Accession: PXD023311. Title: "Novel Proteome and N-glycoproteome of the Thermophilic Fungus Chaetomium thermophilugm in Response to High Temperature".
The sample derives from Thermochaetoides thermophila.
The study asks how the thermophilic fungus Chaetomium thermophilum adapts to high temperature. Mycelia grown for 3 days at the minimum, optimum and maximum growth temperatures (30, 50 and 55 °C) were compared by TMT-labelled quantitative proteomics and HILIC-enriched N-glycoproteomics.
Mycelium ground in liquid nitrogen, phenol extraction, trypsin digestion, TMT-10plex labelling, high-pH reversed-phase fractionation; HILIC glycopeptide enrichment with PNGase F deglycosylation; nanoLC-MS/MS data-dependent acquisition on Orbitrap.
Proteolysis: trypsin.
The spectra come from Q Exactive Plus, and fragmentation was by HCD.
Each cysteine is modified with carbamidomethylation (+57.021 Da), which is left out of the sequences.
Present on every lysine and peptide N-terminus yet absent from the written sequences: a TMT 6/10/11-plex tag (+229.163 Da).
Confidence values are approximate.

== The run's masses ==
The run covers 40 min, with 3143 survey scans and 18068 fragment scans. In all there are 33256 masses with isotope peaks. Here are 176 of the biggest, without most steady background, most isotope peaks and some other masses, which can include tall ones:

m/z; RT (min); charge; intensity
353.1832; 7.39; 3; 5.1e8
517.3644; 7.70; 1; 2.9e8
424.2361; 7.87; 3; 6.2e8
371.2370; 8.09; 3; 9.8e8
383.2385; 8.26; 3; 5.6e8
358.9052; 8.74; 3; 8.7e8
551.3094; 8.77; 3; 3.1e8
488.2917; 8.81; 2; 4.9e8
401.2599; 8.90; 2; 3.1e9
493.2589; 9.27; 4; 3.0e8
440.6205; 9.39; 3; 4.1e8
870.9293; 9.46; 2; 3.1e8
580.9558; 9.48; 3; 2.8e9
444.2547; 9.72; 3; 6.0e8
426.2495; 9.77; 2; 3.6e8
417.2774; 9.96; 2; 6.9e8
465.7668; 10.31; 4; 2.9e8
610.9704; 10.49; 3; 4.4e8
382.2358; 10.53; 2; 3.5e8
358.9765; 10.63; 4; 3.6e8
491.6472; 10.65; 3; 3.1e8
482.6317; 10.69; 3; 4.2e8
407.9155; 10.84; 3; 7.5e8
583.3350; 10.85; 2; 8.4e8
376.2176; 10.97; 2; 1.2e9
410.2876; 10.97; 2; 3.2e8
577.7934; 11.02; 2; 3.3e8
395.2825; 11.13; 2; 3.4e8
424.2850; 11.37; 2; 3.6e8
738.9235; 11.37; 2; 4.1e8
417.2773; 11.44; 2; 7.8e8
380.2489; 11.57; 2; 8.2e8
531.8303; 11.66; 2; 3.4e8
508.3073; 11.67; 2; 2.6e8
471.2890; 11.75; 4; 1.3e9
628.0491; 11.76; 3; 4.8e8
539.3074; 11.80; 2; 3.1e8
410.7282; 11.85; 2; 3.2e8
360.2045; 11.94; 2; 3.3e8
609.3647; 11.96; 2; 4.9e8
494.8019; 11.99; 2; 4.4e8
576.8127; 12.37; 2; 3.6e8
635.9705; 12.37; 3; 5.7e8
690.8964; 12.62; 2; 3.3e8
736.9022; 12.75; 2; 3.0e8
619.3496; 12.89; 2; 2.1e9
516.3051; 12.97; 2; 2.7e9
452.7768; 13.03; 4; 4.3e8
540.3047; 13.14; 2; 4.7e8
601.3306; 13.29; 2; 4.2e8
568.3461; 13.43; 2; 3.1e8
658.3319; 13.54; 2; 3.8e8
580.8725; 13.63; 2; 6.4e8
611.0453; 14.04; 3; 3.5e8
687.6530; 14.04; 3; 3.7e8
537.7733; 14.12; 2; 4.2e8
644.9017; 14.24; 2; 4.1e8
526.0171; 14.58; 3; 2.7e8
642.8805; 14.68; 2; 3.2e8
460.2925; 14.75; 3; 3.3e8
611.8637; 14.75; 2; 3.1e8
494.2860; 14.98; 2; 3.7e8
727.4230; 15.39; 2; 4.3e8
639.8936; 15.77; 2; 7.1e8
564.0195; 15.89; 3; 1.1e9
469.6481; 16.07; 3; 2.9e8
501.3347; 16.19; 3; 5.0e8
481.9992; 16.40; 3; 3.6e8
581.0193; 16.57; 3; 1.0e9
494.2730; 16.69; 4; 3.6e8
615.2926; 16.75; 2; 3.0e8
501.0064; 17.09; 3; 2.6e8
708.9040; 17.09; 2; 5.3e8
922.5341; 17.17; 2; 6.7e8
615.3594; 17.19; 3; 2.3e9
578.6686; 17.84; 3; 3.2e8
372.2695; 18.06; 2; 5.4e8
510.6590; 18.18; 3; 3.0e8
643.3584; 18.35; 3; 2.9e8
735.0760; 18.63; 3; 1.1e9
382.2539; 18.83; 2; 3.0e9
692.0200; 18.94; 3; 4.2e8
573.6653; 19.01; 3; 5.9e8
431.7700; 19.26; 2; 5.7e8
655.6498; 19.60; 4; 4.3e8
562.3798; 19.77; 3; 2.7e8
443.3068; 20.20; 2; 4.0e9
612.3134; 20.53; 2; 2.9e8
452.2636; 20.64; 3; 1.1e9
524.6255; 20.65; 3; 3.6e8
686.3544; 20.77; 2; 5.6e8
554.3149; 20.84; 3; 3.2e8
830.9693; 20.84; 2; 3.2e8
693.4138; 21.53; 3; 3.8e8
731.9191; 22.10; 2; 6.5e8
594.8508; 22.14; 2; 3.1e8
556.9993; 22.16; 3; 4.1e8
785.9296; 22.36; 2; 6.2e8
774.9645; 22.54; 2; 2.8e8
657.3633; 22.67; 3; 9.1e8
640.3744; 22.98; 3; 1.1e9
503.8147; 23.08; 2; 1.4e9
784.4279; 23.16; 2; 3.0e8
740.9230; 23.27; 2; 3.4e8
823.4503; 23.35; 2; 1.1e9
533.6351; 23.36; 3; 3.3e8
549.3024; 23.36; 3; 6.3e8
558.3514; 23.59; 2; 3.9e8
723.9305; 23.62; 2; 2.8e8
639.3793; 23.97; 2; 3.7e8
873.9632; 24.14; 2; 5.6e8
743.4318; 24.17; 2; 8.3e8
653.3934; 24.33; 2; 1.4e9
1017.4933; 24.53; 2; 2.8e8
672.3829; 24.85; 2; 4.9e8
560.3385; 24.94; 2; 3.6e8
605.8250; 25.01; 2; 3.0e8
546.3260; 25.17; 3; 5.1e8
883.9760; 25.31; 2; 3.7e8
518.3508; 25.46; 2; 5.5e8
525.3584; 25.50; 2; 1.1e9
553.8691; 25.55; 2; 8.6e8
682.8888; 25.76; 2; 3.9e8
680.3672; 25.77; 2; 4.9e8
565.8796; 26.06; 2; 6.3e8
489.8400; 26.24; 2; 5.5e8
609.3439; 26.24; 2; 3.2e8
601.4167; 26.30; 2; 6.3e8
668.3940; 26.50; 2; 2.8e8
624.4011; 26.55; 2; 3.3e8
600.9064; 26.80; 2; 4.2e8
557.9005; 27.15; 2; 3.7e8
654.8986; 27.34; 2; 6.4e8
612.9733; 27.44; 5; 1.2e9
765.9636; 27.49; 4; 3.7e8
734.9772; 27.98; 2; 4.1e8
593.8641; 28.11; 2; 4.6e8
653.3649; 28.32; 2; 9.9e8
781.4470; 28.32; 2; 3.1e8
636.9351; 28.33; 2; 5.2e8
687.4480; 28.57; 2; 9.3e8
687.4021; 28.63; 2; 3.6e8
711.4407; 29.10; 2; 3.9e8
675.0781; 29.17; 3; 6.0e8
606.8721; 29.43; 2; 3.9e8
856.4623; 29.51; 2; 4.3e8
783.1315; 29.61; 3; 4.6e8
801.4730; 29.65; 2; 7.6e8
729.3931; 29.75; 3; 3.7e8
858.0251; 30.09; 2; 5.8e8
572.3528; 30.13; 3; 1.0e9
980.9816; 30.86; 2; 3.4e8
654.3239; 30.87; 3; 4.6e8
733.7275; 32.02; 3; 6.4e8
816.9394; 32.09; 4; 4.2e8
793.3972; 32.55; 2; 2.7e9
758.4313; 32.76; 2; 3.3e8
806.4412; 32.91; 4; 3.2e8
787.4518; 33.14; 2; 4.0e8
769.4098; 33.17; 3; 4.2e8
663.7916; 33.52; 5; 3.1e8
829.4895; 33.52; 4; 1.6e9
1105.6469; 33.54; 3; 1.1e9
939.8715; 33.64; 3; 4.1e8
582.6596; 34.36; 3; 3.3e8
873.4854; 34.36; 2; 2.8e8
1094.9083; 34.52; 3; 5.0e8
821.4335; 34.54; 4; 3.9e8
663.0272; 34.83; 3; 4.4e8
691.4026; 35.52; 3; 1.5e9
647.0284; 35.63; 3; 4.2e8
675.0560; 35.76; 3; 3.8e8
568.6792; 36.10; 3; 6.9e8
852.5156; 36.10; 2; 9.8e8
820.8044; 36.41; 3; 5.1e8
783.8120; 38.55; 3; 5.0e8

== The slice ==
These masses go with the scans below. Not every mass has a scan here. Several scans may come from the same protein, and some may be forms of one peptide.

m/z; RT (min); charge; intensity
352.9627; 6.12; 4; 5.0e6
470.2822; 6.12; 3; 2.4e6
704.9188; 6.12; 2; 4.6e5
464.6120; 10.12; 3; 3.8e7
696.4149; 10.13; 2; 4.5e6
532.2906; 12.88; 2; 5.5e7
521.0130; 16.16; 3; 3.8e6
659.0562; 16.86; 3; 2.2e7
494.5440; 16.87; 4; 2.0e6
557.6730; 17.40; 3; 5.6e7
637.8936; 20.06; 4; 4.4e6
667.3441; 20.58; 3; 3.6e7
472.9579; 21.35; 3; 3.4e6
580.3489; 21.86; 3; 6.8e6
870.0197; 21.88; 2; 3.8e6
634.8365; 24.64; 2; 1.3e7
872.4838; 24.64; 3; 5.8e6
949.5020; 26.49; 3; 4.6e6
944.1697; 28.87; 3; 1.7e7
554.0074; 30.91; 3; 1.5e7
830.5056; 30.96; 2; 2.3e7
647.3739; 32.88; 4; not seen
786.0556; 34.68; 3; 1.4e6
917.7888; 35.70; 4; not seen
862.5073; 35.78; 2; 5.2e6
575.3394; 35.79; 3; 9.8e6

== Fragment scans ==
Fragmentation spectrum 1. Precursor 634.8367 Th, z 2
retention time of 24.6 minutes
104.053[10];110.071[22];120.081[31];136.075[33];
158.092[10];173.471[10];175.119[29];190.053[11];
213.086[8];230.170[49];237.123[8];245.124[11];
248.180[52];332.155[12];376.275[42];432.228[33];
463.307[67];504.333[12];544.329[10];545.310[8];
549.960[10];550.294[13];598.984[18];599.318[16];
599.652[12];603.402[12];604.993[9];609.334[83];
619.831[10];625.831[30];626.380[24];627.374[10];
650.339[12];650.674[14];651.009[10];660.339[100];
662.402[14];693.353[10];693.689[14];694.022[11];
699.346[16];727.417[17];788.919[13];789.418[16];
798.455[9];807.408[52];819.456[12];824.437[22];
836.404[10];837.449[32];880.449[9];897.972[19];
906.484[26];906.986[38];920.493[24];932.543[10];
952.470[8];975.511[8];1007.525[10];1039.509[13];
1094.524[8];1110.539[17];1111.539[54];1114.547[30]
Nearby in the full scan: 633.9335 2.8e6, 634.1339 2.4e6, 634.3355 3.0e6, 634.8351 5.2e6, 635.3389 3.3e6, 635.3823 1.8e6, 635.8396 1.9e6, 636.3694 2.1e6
Peptide matches:
* SDLDFLSSR (0.99)
From: Uncharacterized protein (CTHT_0046390, G0S9M1, Chaetomium thermophilum)
Assigned peaks:
120.08 imm(F)
158.09 y1-NH3
175.12 y1
230.17 cleaved tag
245.12 y2-NH3
332.16 y3-NH3
432.23 b2
545.31 b3
609.33 y5
625.83 prec-H2O++
660.34 b4
807.41 b5
837.45 y7
920.49 b6
952.47 y8
1007.53 b7

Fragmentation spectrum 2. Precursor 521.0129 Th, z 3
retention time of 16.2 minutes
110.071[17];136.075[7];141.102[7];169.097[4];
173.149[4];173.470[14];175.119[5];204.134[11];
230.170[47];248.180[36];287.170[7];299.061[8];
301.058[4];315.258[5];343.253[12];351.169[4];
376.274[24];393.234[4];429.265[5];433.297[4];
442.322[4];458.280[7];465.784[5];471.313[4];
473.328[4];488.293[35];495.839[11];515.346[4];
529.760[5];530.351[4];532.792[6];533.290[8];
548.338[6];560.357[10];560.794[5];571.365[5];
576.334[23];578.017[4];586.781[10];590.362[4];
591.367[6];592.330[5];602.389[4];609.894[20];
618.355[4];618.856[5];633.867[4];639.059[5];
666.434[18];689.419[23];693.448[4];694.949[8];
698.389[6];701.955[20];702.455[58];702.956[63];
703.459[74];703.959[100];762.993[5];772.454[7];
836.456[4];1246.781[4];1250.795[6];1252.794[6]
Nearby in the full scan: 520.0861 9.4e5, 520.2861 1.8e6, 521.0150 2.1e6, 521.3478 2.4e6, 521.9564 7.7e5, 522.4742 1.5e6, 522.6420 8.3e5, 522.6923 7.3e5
Peptide matches:
* IVEKLSGK (0.40)
* LVESAVKK (0.25)
* anything else (0.35)
The evidence is split between these peptides.
Assigned peaks, assuming the first:
230.17 cleaved tag
315.26 a1
343.25 b1
376.27 y1
433.30 y2
442.32 b2
495.84 y5++
560.36 y6++
571.37 b3
609.89 y7++

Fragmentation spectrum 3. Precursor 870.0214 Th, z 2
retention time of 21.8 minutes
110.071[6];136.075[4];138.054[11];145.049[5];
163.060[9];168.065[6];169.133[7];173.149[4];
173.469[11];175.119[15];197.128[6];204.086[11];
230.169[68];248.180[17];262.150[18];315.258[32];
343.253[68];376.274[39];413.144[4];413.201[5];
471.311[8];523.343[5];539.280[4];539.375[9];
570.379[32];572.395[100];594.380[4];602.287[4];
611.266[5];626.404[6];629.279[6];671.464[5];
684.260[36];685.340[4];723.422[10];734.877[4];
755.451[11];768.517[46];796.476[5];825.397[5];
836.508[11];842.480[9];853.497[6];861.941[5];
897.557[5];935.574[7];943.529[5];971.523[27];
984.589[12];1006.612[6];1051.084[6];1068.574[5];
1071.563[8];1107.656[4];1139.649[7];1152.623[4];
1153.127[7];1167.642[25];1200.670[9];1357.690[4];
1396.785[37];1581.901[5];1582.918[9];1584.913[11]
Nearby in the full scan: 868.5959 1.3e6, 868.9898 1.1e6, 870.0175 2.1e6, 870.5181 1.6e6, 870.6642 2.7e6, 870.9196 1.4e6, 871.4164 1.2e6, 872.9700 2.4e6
Peptide matches:
* LPVSESEPVPVK (0.99)
From: Glutamate--tRNA ligase, mitochondrial (CTHT_0026980, G0S6V2, Chaetomium thermophilum)
Assigned peaks:
169.13 internal-PV-CO
197.13 internal-PV
230.17 cleaved tag
315.26 a1
343.25 b1
376.27 y1
413.20 internal-PVSE
539.38 b3
572.40 y3
626.40 b4
629.28 internal-PVSESE
671.46 y4
755.45 b5
768.52 y5
842.48 b6
897.56 y6
943.53 a7
971.52 b7
984.59 y7
1068.57 b8
1139.65 a9
1167.64 b9
1200.67 y9
1396.79 y11

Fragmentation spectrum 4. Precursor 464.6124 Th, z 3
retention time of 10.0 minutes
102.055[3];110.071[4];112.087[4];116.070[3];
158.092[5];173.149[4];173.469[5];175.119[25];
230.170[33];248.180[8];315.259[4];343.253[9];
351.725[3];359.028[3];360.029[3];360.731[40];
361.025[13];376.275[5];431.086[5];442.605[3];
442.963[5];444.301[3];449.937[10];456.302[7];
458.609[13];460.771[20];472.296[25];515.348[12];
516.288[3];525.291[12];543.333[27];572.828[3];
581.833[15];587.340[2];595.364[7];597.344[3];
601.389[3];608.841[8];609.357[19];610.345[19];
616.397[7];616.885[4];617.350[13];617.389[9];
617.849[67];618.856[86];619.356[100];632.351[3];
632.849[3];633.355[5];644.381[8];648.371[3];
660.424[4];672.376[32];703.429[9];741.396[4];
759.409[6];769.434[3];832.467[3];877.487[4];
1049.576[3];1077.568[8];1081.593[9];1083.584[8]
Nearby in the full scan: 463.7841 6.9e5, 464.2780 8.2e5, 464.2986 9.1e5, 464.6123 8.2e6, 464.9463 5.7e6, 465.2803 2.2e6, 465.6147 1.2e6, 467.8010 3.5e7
Peptide matches:
* LEAESTKR (0.99)
From: Putative heat shock protein (CTHT_0008010, G0RZX9, Chaetomium thermophilum)
Assigned peaks:
102.06 imm(E)
112.09 imm(R-NH3)
158.09 y1-NH3
175.12 y1
230.17 cleaved tag
315.26 a1
343.25 b1
351.73 y4-H2O++
360.73 y4++
444.30 a2
458.61 prec-H2O+++
460.77 y6++
472.30 b2
516.29 y7-H2O++
525.29 y7++
543.33 b3
609.36 b7++
616.40 y3-NH3
644.38 a4
672.38 b4
703.43 y4-NH3
741.40 b5-H2O
759.41 b5
832.47 y5-NH3
1049.58 y7

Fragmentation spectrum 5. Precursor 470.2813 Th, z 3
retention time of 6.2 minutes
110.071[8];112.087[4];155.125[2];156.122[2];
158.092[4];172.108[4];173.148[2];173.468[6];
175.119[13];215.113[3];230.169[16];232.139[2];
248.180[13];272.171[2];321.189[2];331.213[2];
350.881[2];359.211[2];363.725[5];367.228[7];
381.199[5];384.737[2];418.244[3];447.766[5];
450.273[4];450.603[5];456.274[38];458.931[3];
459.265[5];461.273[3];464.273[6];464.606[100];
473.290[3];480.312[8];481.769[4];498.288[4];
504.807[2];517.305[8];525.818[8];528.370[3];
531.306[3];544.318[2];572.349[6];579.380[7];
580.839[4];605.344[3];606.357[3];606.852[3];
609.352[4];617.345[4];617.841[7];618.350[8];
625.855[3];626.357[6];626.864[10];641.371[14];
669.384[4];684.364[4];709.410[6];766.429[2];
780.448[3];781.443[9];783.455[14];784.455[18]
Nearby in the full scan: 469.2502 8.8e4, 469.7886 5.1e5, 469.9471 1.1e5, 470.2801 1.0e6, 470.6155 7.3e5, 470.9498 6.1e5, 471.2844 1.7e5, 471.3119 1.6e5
Peptide matches:
* ERPRPNVVGR (0.99)
From: ribose-phosphate diphosphokinase (CTHT_0035470, G0S6S9, Chaetomium thermophilum)
Assigned peaks:
112.09 imm(R-NH3)
158.09 y1-NH3
175.12 y1
215.11 y2-NH3
230.17 cleaved tag
232.14 y2
321.19 y6++
350.88 y9+++
359.21 b1
384.74 b4++
447.77 y8++
464.61 prec-NH3+++
481.77 b6-NH3++
498.29 b2-NH3
517.31 y9-NH3++
525.82 y9++
531.31 b7-NH3++
544.32 y5
580.84 b8-NH3++
609.35 b9-NH3++
641.37 y6
780.45 y7-NH3

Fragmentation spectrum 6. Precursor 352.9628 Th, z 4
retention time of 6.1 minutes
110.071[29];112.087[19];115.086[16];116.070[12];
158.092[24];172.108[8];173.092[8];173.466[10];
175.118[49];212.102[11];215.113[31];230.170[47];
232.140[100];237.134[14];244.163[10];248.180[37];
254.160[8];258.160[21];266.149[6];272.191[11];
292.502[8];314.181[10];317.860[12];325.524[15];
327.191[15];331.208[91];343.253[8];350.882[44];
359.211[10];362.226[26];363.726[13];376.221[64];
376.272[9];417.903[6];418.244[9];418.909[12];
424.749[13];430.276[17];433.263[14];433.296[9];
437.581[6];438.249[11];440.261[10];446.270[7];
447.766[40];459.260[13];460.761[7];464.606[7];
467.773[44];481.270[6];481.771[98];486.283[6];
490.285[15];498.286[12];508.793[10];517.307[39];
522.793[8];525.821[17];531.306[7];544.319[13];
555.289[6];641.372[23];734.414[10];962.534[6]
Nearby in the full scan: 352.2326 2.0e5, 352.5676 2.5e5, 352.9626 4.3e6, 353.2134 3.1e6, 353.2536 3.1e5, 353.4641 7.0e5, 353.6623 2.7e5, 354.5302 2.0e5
Same neutral mass as scan 5, at another charge and at about the same time. Shared peaks include that scan's b1, y1, y2, y5, y6, y8++, y9++ and y9+++.
Peptide matches:
* ERPRPNVVGR (0.99)
From: ribose-phosphate diphosphokinase (CTHT_0035470, G0S6S9, Chaetomium thermophilum)
Assigned peaks:
112.09 imm(R-NH3)
158.09 y1-NH3
175.12 y1
212.10 internal-PN
215.11 y2-NH3
230.17 cleaved tag
232.14 y2
254.16 internal-RP
258.16 b2++
314.18 y3-NH3
327.19 b6+++
331.21 y3
350.88 y9+++
359.21 b1
376.22 b4-NH3++
424.75 b5-NH3++
430.28 y4
433.26 b5++
447.77 y8++
481.77 b6-NH3++
490.29 b6++
498.29 b2-NH3
517.31 y9-NH3++
525.82 y9++
531.31 b7-NH3++
544.32 y5
641.37 y6
962.53 b6-NH3

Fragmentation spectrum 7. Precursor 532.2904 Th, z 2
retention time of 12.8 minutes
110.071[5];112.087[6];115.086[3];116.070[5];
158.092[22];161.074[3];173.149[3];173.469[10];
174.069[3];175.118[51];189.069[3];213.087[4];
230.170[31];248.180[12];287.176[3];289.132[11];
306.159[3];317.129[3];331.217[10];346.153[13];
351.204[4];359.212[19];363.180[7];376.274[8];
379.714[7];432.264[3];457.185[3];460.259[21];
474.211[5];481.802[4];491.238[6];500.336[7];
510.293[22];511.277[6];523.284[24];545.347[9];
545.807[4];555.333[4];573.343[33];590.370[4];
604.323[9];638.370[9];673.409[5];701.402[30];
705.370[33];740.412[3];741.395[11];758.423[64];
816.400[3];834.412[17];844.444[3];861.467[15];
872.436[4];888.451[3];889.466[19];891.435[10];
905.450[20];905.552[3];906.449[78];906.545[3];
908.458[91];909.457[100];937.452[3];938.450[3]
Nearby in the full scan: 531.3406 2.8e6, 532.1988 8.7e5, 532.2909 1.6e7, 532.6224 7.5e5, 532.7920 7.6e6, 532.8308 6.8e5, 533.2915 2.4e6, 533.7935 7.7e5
Peptide matches:
* ETLQGMR (0.99)
From: leucine--tRNA ligase (CTHT_0015400, G0S1Z5, Chaetomium thermophilum)
Assigned peaks:
112.09 imm(R-NH3)
158.09 y1-NH3
161.07 internal-GM-CO
175.12 y1
189.07 internal-GM
230.17 cleaved tag
289.13 y2-NH3
306.16 y2
317.13 internal-QGM
331.22 a1
346.15 y3-NH3
359.21 b1
363.18 y3
432.26 a2
460.26 b2
474.21 y4-NH3
491.24 y4
523.28 prec-H2O++
545.35 a3
555.33 b3-H2O
573.34 b3
604.32 y5
673.41 a4
701.40 b4
705.37 y6
740.41 b5-H2O
741.40 b5-NH3
758.42 b5
861.47 a6
872.44 b6-NH3
889.47 b6

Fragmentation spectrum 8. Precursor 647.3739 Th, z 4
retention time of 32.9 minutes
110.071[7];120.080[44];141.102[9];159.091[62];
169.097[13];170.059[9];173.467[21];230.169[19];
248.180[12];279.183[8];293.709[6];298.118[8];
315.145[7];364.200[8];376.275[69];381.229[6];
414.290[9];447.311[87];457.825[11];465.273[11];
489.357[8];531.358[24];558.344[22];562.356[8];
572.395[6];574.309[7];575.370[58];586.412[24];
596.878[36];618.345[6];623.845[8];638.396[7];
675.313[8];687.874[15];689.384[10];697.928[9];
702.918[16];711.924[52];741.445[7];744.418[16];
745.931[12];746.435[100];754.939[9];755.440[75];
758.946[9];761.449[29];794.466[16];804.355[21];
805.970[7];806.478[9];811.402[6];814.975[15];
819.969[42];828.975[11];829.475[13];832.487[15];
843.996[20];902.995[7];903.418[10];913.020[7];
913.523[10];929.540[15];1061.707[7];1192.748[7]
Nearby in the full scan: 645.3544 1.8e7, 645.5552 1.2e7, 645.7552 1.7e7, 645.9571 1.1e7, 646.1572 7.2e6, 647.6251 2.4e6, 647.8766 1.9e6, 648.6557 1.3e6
Peptide matches:
* KLTIFMTESFPAWQAK with an M+1 precursor (0.99)
From: leucine--tRNA ligase (CTHT_0015400, G0S1Z5, Chaetomium thermophilum)
Assigned peaks:
120.08 imm(F)
141.10 internal-PA-CO
159.09 imm(W)
169.10 internal-PA
230.17 cleaved tag
315.15 internal-WQ
376.28 y1
381.23 y4++
447.31 y2
457.83 b4++
465.27 y6++
531.36 b5++
558.34 y3-NH3
575.37 y3
596.88 b6++
638.40 b7-H2O++
702.92 b8-H2O++
711.92 b8++
744.42 y4-NH3
746.44 b9-H2O++
755.44 b9++
761.45 y4
819.97 b10-H2O++
828.98 b10++
829.48 b10++ isotope
832.49 y5
913.02 b12++
913.52 b12++ isotope
929.54 y6
1061.71 b5
1192.75 b6

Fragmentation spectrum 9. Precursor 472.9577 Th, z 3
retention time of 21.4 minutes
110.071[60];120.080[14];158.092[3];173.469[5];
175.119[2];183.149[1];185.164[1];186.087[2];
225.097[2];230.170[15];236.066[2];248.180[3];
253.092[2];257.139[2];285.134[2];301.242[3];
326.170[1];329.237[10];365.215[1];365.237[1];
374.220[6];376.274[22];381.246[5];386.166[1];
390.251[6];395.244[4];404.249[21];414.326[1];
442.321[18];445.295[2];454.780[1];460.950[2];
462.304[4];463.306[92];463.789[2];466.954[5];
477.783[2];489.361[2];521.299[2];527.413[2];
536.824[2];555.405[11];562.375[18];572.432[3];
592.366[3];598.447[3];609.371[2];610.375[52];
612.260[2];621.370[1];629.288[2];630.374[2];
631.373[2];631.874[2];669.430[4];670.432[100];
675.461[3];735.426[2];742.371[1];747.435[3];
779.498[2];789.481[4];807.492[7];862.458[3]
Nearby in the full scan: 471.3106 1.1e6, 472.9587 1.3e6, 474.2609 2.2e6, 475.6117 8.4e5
Peptide matches:
* VLIDHFSK (0.99)
From: Putative heat shock protein (CTHT_0008010, G0RZX9, Chaetomium thermophilum)
Assigned peaks:
110.07 imm(H)
120.08 imm(F)
225.10 internal-DH-CO
230.17 cleaved tag
253.09 internal-DH
257.14 internal-HF-CO
285.13 internal-HF
301.24 a1
329.24 b1
365.22 y4-H2O++
374.22 y4++
376.27 y1
395.24 b5-H2O++
404.25 b5++
414.33 a2
442.32 b2
445.30 y2-H2O
463.31 y2
466.95 prec-H2O+++
477.78 b6++
521.30 b7++
527.41 a3
555.41 b3
592.37 y3-H2O
610.38 y3
670.43 b4
747.44 y4
779.50 a5
789.48 b5-H2O
807.49 b5
862.46 y5

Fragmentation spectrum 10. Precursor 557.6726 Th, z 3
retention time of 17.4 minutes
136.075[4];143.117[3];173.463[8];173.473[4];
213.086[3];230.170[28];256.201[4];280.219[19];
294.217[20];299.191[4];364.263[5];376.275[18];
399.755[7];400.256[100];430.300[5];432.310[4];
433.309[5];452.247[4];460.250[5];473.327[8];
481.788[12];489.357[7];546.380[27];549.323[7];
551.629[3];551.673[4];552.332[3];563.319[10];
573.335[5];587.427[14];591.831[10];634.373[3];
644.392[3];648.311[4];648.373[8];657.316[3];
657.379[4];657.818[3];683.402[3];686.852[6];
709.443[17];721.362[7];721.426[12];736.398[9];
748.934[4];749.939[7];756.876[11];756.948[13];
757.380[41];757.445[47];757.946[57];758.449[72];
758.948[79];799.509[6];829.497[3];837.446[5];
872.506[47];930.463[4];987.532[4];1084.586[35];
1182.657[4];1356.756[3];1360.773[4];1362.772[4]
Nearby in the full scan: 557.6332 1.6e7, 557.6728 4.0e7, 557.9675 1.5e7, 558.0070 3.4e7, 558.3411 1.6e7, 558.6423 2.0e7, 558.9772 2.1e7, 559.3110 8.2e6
Peptide matches:
* KPDYYGIK (0.99)
From: leucine--tRNA ligase (CTHT_0015400, G0S1Z5, Chaetomium thermophilum)
Assigned peaks:
136.08 imm(Y)
230.17 cleaved tag
294.22 b1++
376.28 y1
400.26 b3++
481.79 b4++
489.36 y2
546.38 y3
551.67 prec-H2O+++
563.32 b5++
587.43 b1
591.83 b6++
648.37 b7++
709.44 y4
799.51 b3
872.51 y5
987.53 y6
1084.59 y7
1182.66 b6

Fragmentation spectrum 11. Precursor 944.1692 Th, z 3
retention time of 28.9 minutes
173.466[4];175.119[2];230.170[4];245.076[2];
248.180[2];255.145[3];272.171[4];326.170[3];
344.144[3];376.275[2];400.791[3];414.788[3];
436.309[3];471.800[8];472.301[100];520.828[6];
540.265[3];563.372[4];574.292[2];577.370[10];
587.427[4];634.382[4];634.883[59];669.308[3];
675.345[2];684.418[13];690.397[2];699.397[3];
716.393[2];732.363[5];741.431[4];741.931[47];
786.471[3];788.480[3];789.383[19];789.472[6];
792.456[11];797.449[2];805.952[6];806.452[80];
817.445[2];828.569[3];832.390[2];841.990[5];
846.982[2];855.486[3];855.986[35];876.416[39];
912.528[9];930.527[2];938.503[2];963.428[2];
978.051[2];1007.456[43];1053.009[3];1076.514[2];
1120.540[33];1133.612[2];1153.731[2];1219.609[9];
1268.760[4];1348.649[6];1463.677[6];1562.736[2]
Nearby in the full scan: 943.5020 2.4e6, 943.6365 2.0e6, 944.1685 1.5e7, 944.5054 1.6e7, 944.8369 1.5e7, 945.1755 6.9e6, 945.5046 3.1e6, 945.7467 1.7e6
Peptide matches:
* KAGLDPLDVDEVIMSGGTSNTPR (0.99)
From: Putative heat shock protein (CTHT_0008010, G0RZX9, Chaetomium thermophilum)
Assigned peaks:
175.12 y1
230.17 cleaved tag
245.08 internal-DE
255.15 y2-NH3
272.17 y2
326.17 internal-LDP
344.14 internal-VDE
414.79 b4++
472.30 b5++
520.83 b6++
540.27 internal-PLDVD
574.29 y5
577.37 b7++
587.43 b1
634.88 b8++
669.31 internal-PLDVDE
675.35 y6
684.42 b9++
732.36 y7
741.93 b10++
789.38 y8
797.45 b11-H2O++
806.45 b11++
828.57 b4
846.98 b12-H2O++
855.99 b12++
876.42 y9
912.53 b13++
938.50 prec-NH3+++
978.05 b14++
1007.46 y10
1120.54 y11
1153.73 b7
1219.61 y12
1268.76 b8
1348.65 y13
1463.68 y14
1562.74 y15

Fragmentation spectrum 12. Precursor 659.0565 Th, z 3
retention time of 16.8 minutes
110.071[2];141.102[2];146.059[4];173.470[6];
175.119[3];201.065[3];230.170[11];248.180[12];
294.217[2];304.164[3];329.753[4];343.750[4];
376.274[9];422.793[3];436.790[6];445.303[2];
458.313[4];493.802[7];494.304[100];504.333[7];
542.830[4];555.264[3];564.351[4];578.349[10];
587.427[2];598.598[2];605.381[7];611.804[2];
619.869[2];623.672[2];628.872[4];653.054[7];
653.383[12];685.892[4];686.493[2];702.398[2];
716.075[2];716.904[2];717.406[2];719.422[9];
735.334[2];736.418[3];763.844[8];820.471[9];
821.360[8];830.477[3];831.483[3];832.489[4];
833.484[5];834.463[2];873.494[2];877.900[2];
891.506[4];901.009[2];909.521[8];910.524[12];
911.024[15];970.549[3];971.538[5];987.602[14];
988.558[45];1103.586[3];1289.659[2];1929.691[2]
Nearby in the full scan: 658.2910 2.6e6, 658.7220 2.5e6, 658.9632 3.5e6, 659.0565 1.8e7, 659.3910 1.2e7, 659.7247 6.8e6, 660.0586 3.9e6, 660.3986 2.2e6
Peptide matches:
* KVWDPATNTQK (0.99)
From: leucine--tRNA ligase (CTHT_0015400, G0S1Z5, Chaetomium thermophilum)
Assigned peaks:
230.17 cleaved tag
294.22 b1++
343.75 b2++
376.27 y1
436.79 b3++
494.30 b4++
504.33 y2
542.83 b5++
578.35 b6++
587.43 b1
605.38 y3
619.87 b7-H2O++
628.87 b7++
653.05 prec-H2O+++
653.38 prec-NH3+++
685.89 b8++
686.49 b2
702.40 y4-NH3
719.42 y4
736.42 b9++
820.47 y5
873.49 y6-H2O
891.51 y6
970.55 y7-H2O
971.54 y7-NH3
987.60 b4
988.56 y7
1103.59 y8
1289.66 y9

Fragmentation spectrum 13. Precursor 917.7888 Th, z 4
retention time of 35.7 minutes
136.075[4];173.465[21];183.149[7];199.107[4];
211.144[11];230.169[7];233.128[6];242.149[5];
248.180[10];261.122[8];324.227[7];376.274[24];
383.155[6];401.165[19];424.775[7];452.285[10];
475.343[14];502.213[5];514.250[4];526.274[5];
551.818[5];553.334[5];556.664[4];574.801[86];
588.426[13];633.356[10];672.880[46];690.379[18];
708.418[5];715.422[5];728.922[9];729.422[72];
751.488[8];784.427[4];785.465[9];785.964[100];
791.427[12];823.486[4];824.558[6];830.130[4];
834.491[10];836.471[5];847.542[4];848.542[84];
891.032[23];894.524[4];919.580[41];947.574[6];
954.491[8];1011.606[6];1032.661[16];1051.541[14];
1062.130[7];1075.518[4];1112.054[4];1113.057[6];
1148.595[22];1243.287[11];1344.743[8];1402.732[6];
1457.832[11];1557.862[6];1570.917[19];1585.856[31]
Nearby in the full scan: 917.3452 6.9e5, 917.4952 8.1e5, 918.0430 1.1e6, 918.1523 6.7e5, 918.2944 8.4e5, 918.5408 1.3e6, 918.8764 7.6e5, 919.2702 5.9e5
Peptide matches:
* KEWAELEIIPIIQTPTSDLIAPYLVK (0.99)
From: leucine--tRNA ligase (CTHT_0015400, G0S1Z5, Chaetomium thermophilum)
Assigned peaks:
136.08 imm(Y)
183.15 internal-IP-CO
199.11 internal-TP
211.14 internal-IP
230.17 cleaved tag
233.13 internal-PY-CO
242.15 internal-IQ
261.12 internal-PY
324.23 internal-IIP
376.27 y1
401.17 internal-PTSD
424.78 y5++
452.29 internal-PIIQ
475.34 y2
514.25 internal-PTSDL
551.82 b5++
553.33 internal-PIIQT
588.43 y3
672.88 b7++
729.42 b8++
751.49 y4
785.96 b9++
834.49 b10++
848.54 y5
891.03 b11++
919.58 y6
947.57 b12++
1011.61 b13++
1032.66 y7
1062.13 b14++
1344.74 b7
1457.83 b8
1570.92 b9

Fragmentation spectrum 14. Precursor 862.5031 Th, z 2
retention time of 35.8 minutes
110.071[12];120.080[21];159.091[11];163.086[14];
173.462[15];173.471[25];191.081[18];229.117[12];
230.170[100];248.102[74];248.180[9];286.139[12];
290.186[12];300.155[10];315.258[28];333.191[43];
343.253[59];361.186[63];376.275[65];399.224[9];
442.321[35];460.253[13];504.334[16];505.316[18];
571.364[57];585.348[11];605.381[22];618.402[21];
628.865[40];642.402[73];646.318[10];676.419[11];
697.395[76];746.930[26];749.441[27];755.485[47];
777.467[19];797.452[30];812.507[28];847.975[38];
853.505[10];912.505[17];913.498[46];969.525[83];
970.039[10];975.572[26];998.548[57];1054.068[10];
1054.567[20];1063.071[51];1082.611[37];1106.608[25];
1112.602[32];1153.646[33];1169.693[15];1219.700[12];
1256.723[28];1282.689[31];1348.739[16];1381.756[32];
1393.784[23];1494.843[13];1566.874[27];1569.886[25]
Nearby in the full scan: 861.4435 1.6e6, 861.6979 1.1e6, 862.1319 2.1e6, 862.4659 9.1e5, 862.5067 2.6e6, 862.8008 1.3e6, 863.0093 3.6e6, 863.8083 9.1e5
Peptide matches:
* LVEAIGYMLEK (0.99)
From: Glutamate--tRNA ligase, mitochondrial (CTHT_0026980, G0S6V2, Chaetomium thermophilum)
Assigned peaks:
229.12 internal-VE
230.17 cleaved tag
300.16 internal-VEA
315.26 a1
343.25 b1
376.28 y1
442.32 b2
505.32 y2
571.36 b3
618.40 y3
642.40 b4
749.44 y4
755.49 b5
812.51 b6
853.51 prec-H2O++
912.51 y5
969.53 y6
975.57 b7
1082.61 y7
1106.61 b8
1153.65 y8
1219.70 b9
1282.69 y9
1348.74 b10
1381.76 y10

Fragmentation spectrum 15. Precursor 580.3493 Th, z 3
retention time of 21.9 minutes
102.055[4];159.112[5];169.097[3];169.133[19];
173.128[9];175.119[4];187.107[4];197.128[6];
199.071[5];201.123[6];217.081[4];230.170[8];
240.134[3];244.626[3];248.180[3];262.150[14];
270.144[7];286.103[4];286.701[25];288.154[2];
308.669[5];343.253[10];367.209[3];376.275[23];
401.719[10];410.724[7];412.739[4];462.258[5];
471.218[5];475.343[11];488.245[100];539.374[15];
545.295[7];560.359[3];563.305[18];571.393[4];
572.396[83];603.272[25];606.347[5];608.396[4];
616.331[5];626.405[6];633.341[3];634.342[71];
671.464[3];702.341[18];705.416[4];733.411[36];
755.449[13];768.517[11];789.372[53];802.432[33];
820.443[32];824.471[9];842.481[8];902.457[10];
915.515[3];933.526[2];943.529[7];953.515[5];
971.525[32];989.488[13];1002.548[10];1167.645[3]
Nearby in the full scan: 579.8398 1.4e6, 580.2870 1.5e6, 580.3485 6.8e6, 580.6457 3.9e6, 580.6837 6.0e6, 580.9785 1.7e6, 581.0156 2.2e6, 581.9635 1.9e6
Same neutral mass as scan 3, in a different charge state and at about the same time. Shared peaks include scan 3's b5, b6, b7, b9, y1, y3, y4 and y5.
Peptide matches:
* LPVSESEPVPVK (0.99)
From: Glutamate--tRNA ligase, mitochondrial (CTHT_0026980, G0S6V2, Chaetomium thermophilum)
Assigned peaks:
102.06 imm(E)
230.17 cleaved tag
286.70 y3++
343.25 b1
376.28 y1
475.34 y2
539.37 b3
572.40 y3
608.40 b4-H2O
626.41 b4
671.46 y4
755.45 b5
768.52 y5
824.47 b6-H2O
842.48 b6
943.53 a7
953.52 b7-H2O
971.53 b7
1167.65 b9

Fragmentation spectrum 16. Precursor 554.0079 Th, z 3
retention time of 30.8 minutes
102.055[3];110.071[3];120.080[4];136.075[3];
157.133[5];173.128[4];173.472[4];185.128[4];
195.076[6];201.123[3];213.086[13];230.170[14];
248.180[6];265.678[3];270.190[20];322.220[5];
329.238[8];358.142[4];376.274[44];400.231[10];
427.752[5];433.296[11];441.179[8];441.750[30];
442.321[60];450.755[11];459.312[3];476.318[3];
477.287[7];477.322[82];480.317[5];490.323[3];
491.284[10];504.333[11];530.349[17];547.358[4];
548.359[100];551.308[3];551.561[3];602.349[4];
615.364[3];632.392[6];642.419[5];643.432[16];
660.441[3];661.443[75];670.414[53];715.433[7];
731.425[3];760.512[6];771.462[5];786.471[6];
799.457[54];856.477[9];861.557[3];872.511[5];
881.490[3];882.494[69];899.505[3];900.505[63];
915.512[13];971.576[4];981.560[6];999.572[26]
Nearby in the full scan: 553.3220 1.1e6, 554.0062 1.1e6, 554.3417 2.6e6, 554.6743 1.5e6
Peptide matches:
* VLPMETVLATK (0.99)
From: leucine--tRNA ligase (CTHT_0015400, G0S1Z5, Chaetomium thermophilum)
Assigned peaks:
102.06 imm(E)
157.13 internal-LA-CO
173.13 internal-TV-CO
185.13 internal-LA
201.12 internal-TV
230.17 cleaved tag
265.68 y3-H2O++
322.22 y4-H2O++
329.24 b1
358.14 internal-PME
376.27 y1
442.32 b2
459.31 y2-H2O
477.32 y2
530.35 y3-H2O
548.36 y3
642.42 a4
643.43 y4-H2O
661.44 y4
670.41 b4
760.51 y5
771.46 a5
799.46 b5
861.56 y6
872.51 a6
882.49 b6-H2O
900.51 b6
971.58 a7
981.56 b7-H2O
999.57 b7

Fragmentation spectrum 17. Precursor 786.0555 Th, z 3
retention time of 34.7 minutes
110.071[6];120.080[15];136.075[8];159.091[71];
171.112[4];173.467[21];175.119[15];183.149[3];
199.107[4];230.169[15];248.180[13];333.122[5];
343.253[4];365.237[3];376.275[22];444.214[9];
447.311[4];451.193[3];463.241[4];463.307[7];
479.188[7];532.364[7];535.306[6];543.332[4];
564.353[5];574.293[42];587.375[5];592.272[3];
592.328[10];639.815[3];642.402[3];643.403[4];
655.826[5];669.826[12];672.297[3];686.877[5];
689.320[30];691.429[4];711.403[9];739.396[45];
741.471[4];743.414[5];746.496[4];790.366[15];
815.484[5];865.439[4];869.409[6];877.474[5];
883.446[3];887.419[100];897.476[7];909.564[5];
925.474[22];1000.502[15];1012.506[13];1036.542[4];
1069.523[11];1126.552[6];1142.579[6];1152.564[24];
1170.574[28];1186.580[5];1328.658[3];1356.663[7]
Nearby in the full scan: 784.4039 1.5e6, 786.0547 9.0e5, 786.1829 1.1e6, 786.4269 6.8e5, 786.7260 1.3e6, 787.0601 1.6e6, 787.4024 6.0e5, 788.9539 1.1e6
Peptide matches:
* TGFGFWSGTWLPTN[Deamidated]GLNDR (0.99)
From: Mannosyltransferase (CTHT_0036170, G0S7A6, Chaetomium thermophilum)
Assigned peaks:
120.08 imm(F)
159.09 imm(W)
171.11 internal-GL
175.12 y1
199.11 internal-PT
230.17 cleaved tag
444.21 y8++
535.31 b3
574.29 y5
592.33 b4
672.30 y6-NH3
689.32 y6
711.40 a5
739.40 b5
790.37 y7
869.41 y8-H2O
887.42 y8
897.48 a6
925.47 b6
1000.50 y9
1012.51 b7
1069.52 b8
1142.58 a9
1152.56 b9-H2O
1170.57 b9
1186.58 y10
1328.66 a10
1356.66 b10

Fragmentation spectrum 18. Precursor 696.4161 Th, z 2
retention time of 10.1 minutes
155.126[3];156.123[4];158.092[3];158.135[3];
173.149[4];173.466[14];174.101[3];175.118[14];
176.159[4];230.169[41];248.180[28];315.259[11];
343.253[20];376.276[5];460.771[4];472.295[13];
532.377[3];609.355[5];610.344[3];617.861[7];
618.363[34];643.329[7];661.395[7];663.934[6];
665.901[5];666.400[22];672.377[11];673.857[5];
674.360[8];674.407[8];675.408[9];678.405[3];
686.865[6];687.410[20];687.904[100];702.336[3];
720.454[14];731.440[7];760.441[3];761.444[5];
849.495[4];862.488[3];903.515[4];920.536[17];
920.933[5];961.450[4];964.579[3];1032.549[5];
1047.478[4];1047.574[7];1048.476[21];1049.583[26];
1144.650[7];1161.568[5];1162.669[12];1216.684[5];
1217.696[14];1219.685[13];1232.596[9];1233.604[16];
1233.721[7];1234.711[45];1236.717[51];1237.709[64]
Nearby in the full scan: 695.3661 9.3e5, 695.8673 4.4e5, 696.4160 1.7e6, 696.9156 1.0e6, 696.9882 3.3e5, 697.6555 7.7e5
The same neutral mass as scan 4, at another charge and at about the same time. The peaks in common include that scan's b1, b2, b4, b7++, y1, y6++ and y7.
Peptide matches:
* LEAESTKR (0.99)
From: Putative heat shock protein (CTHT_0008010, G0RZX9, Chaetomium thermophilum)
Assigned peaks:
158.09 y1-NH3
175.12 y1
230.17 cleaved tag
315.26 a1
343.25 b1
460.77 y6++
472.30 b2
532.38 y2
609.36 b7++
672.38 b4
687.41 prec-H2O++
687.90 prec-NH3++
720.45 y4
849.50 y5
903.52 y6-NH3
920.54 y6
1032.55 y7-NH3
1049.58 y7
1217.70 b7

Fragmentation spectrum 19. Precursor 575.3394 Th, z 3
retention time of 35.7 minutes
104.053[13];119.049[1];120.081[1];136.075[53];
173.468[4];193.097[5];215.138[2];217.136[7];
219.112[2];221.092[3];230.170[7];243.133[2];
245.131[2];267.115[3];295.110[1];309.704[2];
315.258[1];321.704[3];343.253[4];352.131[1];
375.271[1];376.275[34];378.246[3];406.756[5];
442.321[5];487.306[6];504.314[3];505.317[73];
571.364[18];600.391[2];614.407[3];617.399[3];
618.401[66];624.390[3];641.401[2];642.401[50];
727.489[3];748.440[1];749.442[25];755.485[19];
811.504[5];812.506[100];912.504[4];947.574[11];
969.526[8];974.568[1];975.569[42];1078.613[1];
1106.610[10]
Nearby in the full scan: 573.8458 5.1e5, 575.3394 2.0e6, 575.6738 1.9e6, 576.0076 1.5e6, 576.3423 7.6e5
Same neutral mass as scan 14, in a different charge state and at about the same time. Shared peaks include that scan's b7, b8, y1, y2, y3, y4, y5 and y6.
Peptide matches:
* LVEAIGYMLEK (0.99)
From: Glutamate--tRNA ligase, mitochondrial (CTHT_0026980, G0S6V2, Chaetomium thermophilum)
Assigned peaks:
104.05 imm(M)
136.08 imm(Y)
193.10 internal-GY-CO
215.14 internal-LE-CO
217.14 internal-ML-CO
221.09 internal-GY
230.17 cleaved tag
243.13 internal-LE
245.13 internal-ML
267.12 internal-YM-CO
295.11 internal-YM
309.70 y3++
315.26 a1
343.25 b1
352.13 internal-GYM
376.28 y1
442.32 b2
487.31 y2-H2O
505.32 y2
571.36 b3
600.39 y3-H2O
614.41 a4
618.40 y3
624.39 b4-H2O
642.40 b4
727.49 a5
749.44 y4
755.49 b5
812.51 b6
912.50 y5
947.57 a7
969.53 y6
975.57 b7
1078.61 a8
1106.61 b8

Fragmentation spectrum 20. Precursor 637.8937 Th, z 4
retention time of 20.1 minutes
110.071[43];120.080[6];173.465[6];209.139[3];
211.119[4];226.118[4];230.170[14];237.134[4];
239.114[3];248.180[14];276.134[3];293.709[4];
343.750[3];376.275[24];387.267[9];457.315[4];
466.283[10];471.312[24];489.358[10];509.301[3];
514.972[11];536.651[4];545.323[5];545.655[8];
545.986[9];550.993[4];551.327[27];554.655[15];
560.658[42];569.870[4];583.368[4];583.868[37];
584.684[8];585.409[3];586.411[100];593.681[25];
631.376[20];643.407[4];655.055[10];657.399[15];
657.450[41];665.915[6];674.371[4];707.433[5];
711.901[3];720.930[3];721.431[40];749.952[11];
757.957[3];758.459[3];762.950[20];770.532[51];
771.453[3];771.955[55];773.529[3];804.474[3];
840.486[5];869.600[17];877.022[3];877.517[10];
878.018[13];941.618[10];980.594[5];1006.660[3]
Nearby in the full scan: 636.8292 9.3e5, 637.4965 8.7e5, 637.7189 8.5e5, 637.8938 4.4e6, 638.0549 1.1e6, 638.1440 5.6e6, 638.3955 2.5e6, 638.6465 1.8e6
Peptide matches:
* KVSPAPQFQTHVLAPIK (0.99)
From: Glutamate--tRNA ligase, mitochondrial (CTHT_0026980, G0S6V2, Chaetomium thermophilum)
Assigned peaks:
110.07 imm(H)
120.08 imm(F)
209.14 internal-HV-CO
211.12 internal-TH-CO
226.12 internal-PQ
230.17 cleaved tag
237.13 internal-HV
239.11 internal-TH
276.13 internal-QF
293.71 y3++
343.75 b2++
376.28 y1
387.27 b3++
471.31 b5++
489.36 y2
536.65 y12+++
560.66 b11+++
583.87 b7++
586.41 y3
593.68 b12+++
631.38 b13+++
655.06 b14+++
657.40 b8++
657.45 y4
721.43 b9++
762.95 b10-H2O++
770.53 y5
771.96 b10++
773.53 b3
804.47 y12++
840.49 b11++
869.60 y6
941.62 b5
1006.66 y7

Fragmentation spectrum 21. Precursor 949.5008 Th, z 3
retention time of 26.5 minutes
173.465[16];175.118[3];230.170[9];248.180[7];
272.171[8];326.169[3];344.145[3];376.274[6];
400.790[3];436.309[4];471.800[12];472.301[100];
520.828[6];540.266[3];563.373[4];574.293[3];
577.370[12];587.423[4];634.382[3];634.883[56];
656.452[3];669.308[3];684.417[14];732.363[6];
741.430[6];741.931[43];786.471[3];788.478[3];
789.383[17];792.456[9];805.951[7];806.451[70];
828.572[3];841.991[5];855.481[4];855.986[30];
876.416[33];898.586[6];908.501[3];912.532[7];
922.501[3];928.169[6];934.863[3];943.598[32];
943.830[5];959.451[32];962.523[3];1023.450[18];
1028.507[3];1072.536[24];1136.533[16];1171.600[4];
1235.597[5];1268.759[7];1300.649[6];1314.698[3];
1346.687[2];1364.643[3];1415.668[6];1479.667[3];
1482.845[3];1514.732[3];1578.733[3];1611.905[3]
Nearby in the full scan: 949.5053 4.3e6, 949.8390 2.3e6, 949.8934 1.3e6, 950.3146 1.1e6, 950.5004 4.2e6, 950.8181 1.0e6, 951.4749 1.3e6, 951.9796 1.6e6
Relative to scan 11, this peptide measures about 15.99 Da heavier. Shared peaks include that scan's b12++, b13++, y1, y2, y5, y7, y8 and y9. Moved by the same mass: that scan's y10 to 1023.45, y11 to 1136.53, y12 to 1235.60, y13 to 1364.64, y14 to 1479.67.
Peptide matches:
* KAGLDPLDVDEVIM[Oxidation]SGGTSNTPR (0.99)
From: Putative heat shock protein (CTHT_0008010, G0RZX9, Chaetomium thermophilum)
Assigned peaks:
175.12 y1
230.17 cleaved tag
272.17 y2
326.17 internal-LDP
344.15 internal-VDE
472.30 b5++
520.83 b6++
540.27 internal-PLDVD
574.29 y5
577.37 b7++
587.42 b1
634.88 b8++
669.31 internal-PLDVDE
684.42 b9++
732.36 y7
741.93 b10++
789.38 y8
806.45 b11++
828.57 b4
855.99 b12++
876.42 y9
912.53 b13++
928.17 prec-CH4SO+++
943.60 b5
943.83 prec-NH3+++
959.45 y10-CH4SO
1023.45 y10
1072.54 y11-CH4SO
1136.53 y11
1171.60 y12-CH4SO
1235.60 y12
1268.76 b8
1300.65 y13-CH4SO
1364.64 y13
1415.67 y14-CH4SO
1479.67 y14
1482.85 b10
1514.73 y15-CH4SO
1578.73 y15
1611.91 b11

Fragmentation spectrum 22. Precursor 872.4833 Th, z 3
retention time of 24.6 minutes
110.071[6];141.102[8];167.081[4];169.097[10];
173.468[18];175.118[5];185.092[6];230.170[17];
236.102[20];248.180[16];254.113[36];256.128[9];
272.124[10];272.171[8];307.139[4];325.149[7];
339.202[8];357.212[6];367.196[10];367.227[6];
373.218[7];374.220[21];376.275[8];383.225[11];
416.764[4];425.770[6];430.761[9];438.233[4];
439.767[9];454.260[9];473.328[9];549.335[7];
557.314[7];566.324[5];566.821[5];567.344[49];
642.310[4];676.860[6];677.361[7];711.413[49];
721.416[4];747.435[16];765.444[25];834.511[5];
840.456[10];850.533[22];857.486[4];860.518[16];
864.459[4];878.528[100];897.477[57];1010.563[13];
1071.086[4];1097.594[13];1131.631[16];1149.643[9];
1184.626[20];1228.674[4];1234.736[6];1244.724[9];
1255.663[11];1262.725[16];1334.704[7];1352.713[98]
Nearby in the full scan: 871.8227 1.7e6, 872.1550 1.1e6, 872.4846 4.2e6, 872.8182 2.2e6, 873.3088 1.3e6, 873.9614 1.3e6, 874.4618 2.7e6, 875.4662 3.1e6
Peptide matches:
* HSLPTIPSSIPASSLGEPLQTPR with an M+1 precursor (0.99)
From: Glutamate--tRNA ligase, mitochondrial (CTHT_0026980, G0S6V2, Chaetomium thermophilum)
Assigned peaks:
110.07 imm(H)
141.10 internal-PA-CO
167.08 internal-PS-H2O
169.10 internal-PA
175.12 y1
185.09 internal-PS
230.17 cleaved tag
254.11 internal-PSS-H2O
256.13 internal-PAS
272.12 internal-PSS
272.17 y2
339.20 internal-PLQ
367.23 b1
373.22 y3
374.22 b5-H2O++
383.23 b5++
430.76 b6-H2O++
439.77 b6++
454.26 b2
549.34 b3-H2O
566.32 b9-H2O++
566.82 b9-H2O++ isotope
567.34 b3
676.86 y13++
677.36 y13++ isotope
711.41 y6
747.44 b5-H2O
765.44 b5
840.46 y7
850.53 a6
860.52 b6-H2O
878.53 b6
897.48 y8
1010.56 y9
1097.59 y10
1131.63 b9-H2O
1149.64 b9
1184.63 y11
1234.74 a10
1244.72 b10-H2O
1255.66 y12
1262.73 b10
1334.70 y13-H2O
1352.71 y13

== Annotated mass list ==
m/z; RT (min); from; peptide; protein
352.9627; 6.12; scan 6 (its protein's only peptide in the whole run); ERPRPNVVGR; ribose-phosphate diphosphokinase (G0S6S9) (rests on one peptide)
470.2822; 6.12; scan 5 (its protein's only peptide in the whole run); ERPRPNVVGR; ribose-phosphate diphosphokinase (G0S6S9) (rests on one peptide)
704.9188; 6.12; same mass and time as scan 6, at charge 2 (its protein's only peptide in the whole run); ERPRPNVVGR; ribose-phosphate diphosphokinase (G0S6S9) (rests on one peptide)
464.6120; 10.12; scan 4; LEAESTKR; Putative heat shock protein (G0RZX9)
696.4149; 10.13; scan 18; LEAESTKR; Putative heat shock protein (G0RZX9)
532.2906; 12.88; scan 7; ETLQGMR; leucine--tRNA ligase (G0S1Z5)
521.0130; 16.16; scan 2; IVEKLSGK (only a guess); -
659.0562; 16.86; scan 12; KVWDPATNTQK; leucine--tRNA ligase (G0S1Z5)
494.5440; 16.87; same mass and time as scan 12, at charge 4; KVWDPATNTQK; leucine--tRNA ligase (G0S1Z5)
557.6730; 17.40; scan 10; KPDYYGIK; leucine--tRNA ligase (G0S1Z5)
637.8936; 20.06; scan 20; KVSPAPQFQTHVLAPIK; Glutamate--tRNA ligase, mitochondrial (G0S6V2)
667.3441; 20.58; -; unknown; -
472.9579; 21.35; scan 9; VLIDHFSK; Putative heat shock protein (G0RZX9)
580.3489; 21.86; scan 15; LPVSESEPVPVK; Glutamate--tRNA ligase, mitochondrial (G0S6V2)
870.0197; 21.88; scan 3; LPVSESEPVPVK; Glutamate--tRNA ligase, mitochondrial (G0S6V2)
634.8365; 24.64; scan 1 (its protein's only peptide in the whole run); SDLDFLSSR; Uncharacterized protein (G0S9M1) (rests on one peptide)
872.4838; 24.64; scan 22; HSLPTIPSSIPASSLGEPLQTPR with an M+1 precursor; Glutamate--tRNA ligase, mitochondrial (G0S6V2)
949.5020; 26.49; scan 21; KAGLDPLDVDEVIM[Oxidation]SGGTSNTPR; Putative heat shock protein (G0RZX9)
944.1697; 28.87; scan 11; KAGLDPLDVDEVIMSGGTSNTPR; Putative heat shock protein (G0RZX9)
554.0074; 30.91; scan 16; VLPMETVLATK; leucine--tRNA ligase (G0S1Z5)
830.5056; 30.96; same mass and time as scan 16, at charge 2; VLPMETVLATK; leucine--tRNA ligase (G0S1Z5)
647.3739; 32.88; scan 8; KLTIFMTESFPAWQAK with an M+1 precursor; leucine--tRNA ligase (G0S1Z5)
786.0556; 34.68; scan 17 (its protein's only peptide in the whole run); TGFGFWSGTWLPTN[Deamidated]GLNDR; Mannosyltransferase (G0S7A6) (rests on one peptide)
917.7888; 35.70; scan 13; KEWAELEIIPIIQTPTSDLIAPYLVK; leucine--tRNA ligase (G0S1Z5)
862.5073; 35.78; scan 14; LVEAIGYMLEK; Glutamate--tRNA ligase, mitochondrial (G0S6V2)
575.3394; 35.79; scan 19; LVEAIGYMLEK; Glutamate--tRNA ligase, mitochondrial (G0S6V2)

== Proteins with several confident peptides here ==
- Scans 3, 14, 15, 19, 20 and 22: 4 peptides of Glutamate--tRNA ligase, mitochondrial (CTHT_0026980, G0S6V2, Chaetomium thermophilum). These scans cover residues 391-407, 419-441, 501-512 and 520-530 of its 630 residues.
- Scans 4, 9, 11, 18 and 21: 3 peptides of Putative heat shock protein (CTHT_0008010, G0RZX9, Chaetomium thermophilum). These scans cover residues 248-255, 279-286 and 337-359 of its 578 residues.
- Scans 7, 8, 10, 12, 13 and 16: 6 peptides of leucine--tRNA ligase (CTHT_0015400, G0S1Z5, Chaetomium thermophilum). These scans cover residues 410-420, 445-478, 692-698, 975-990 and 997-1007 of its 1121 residues.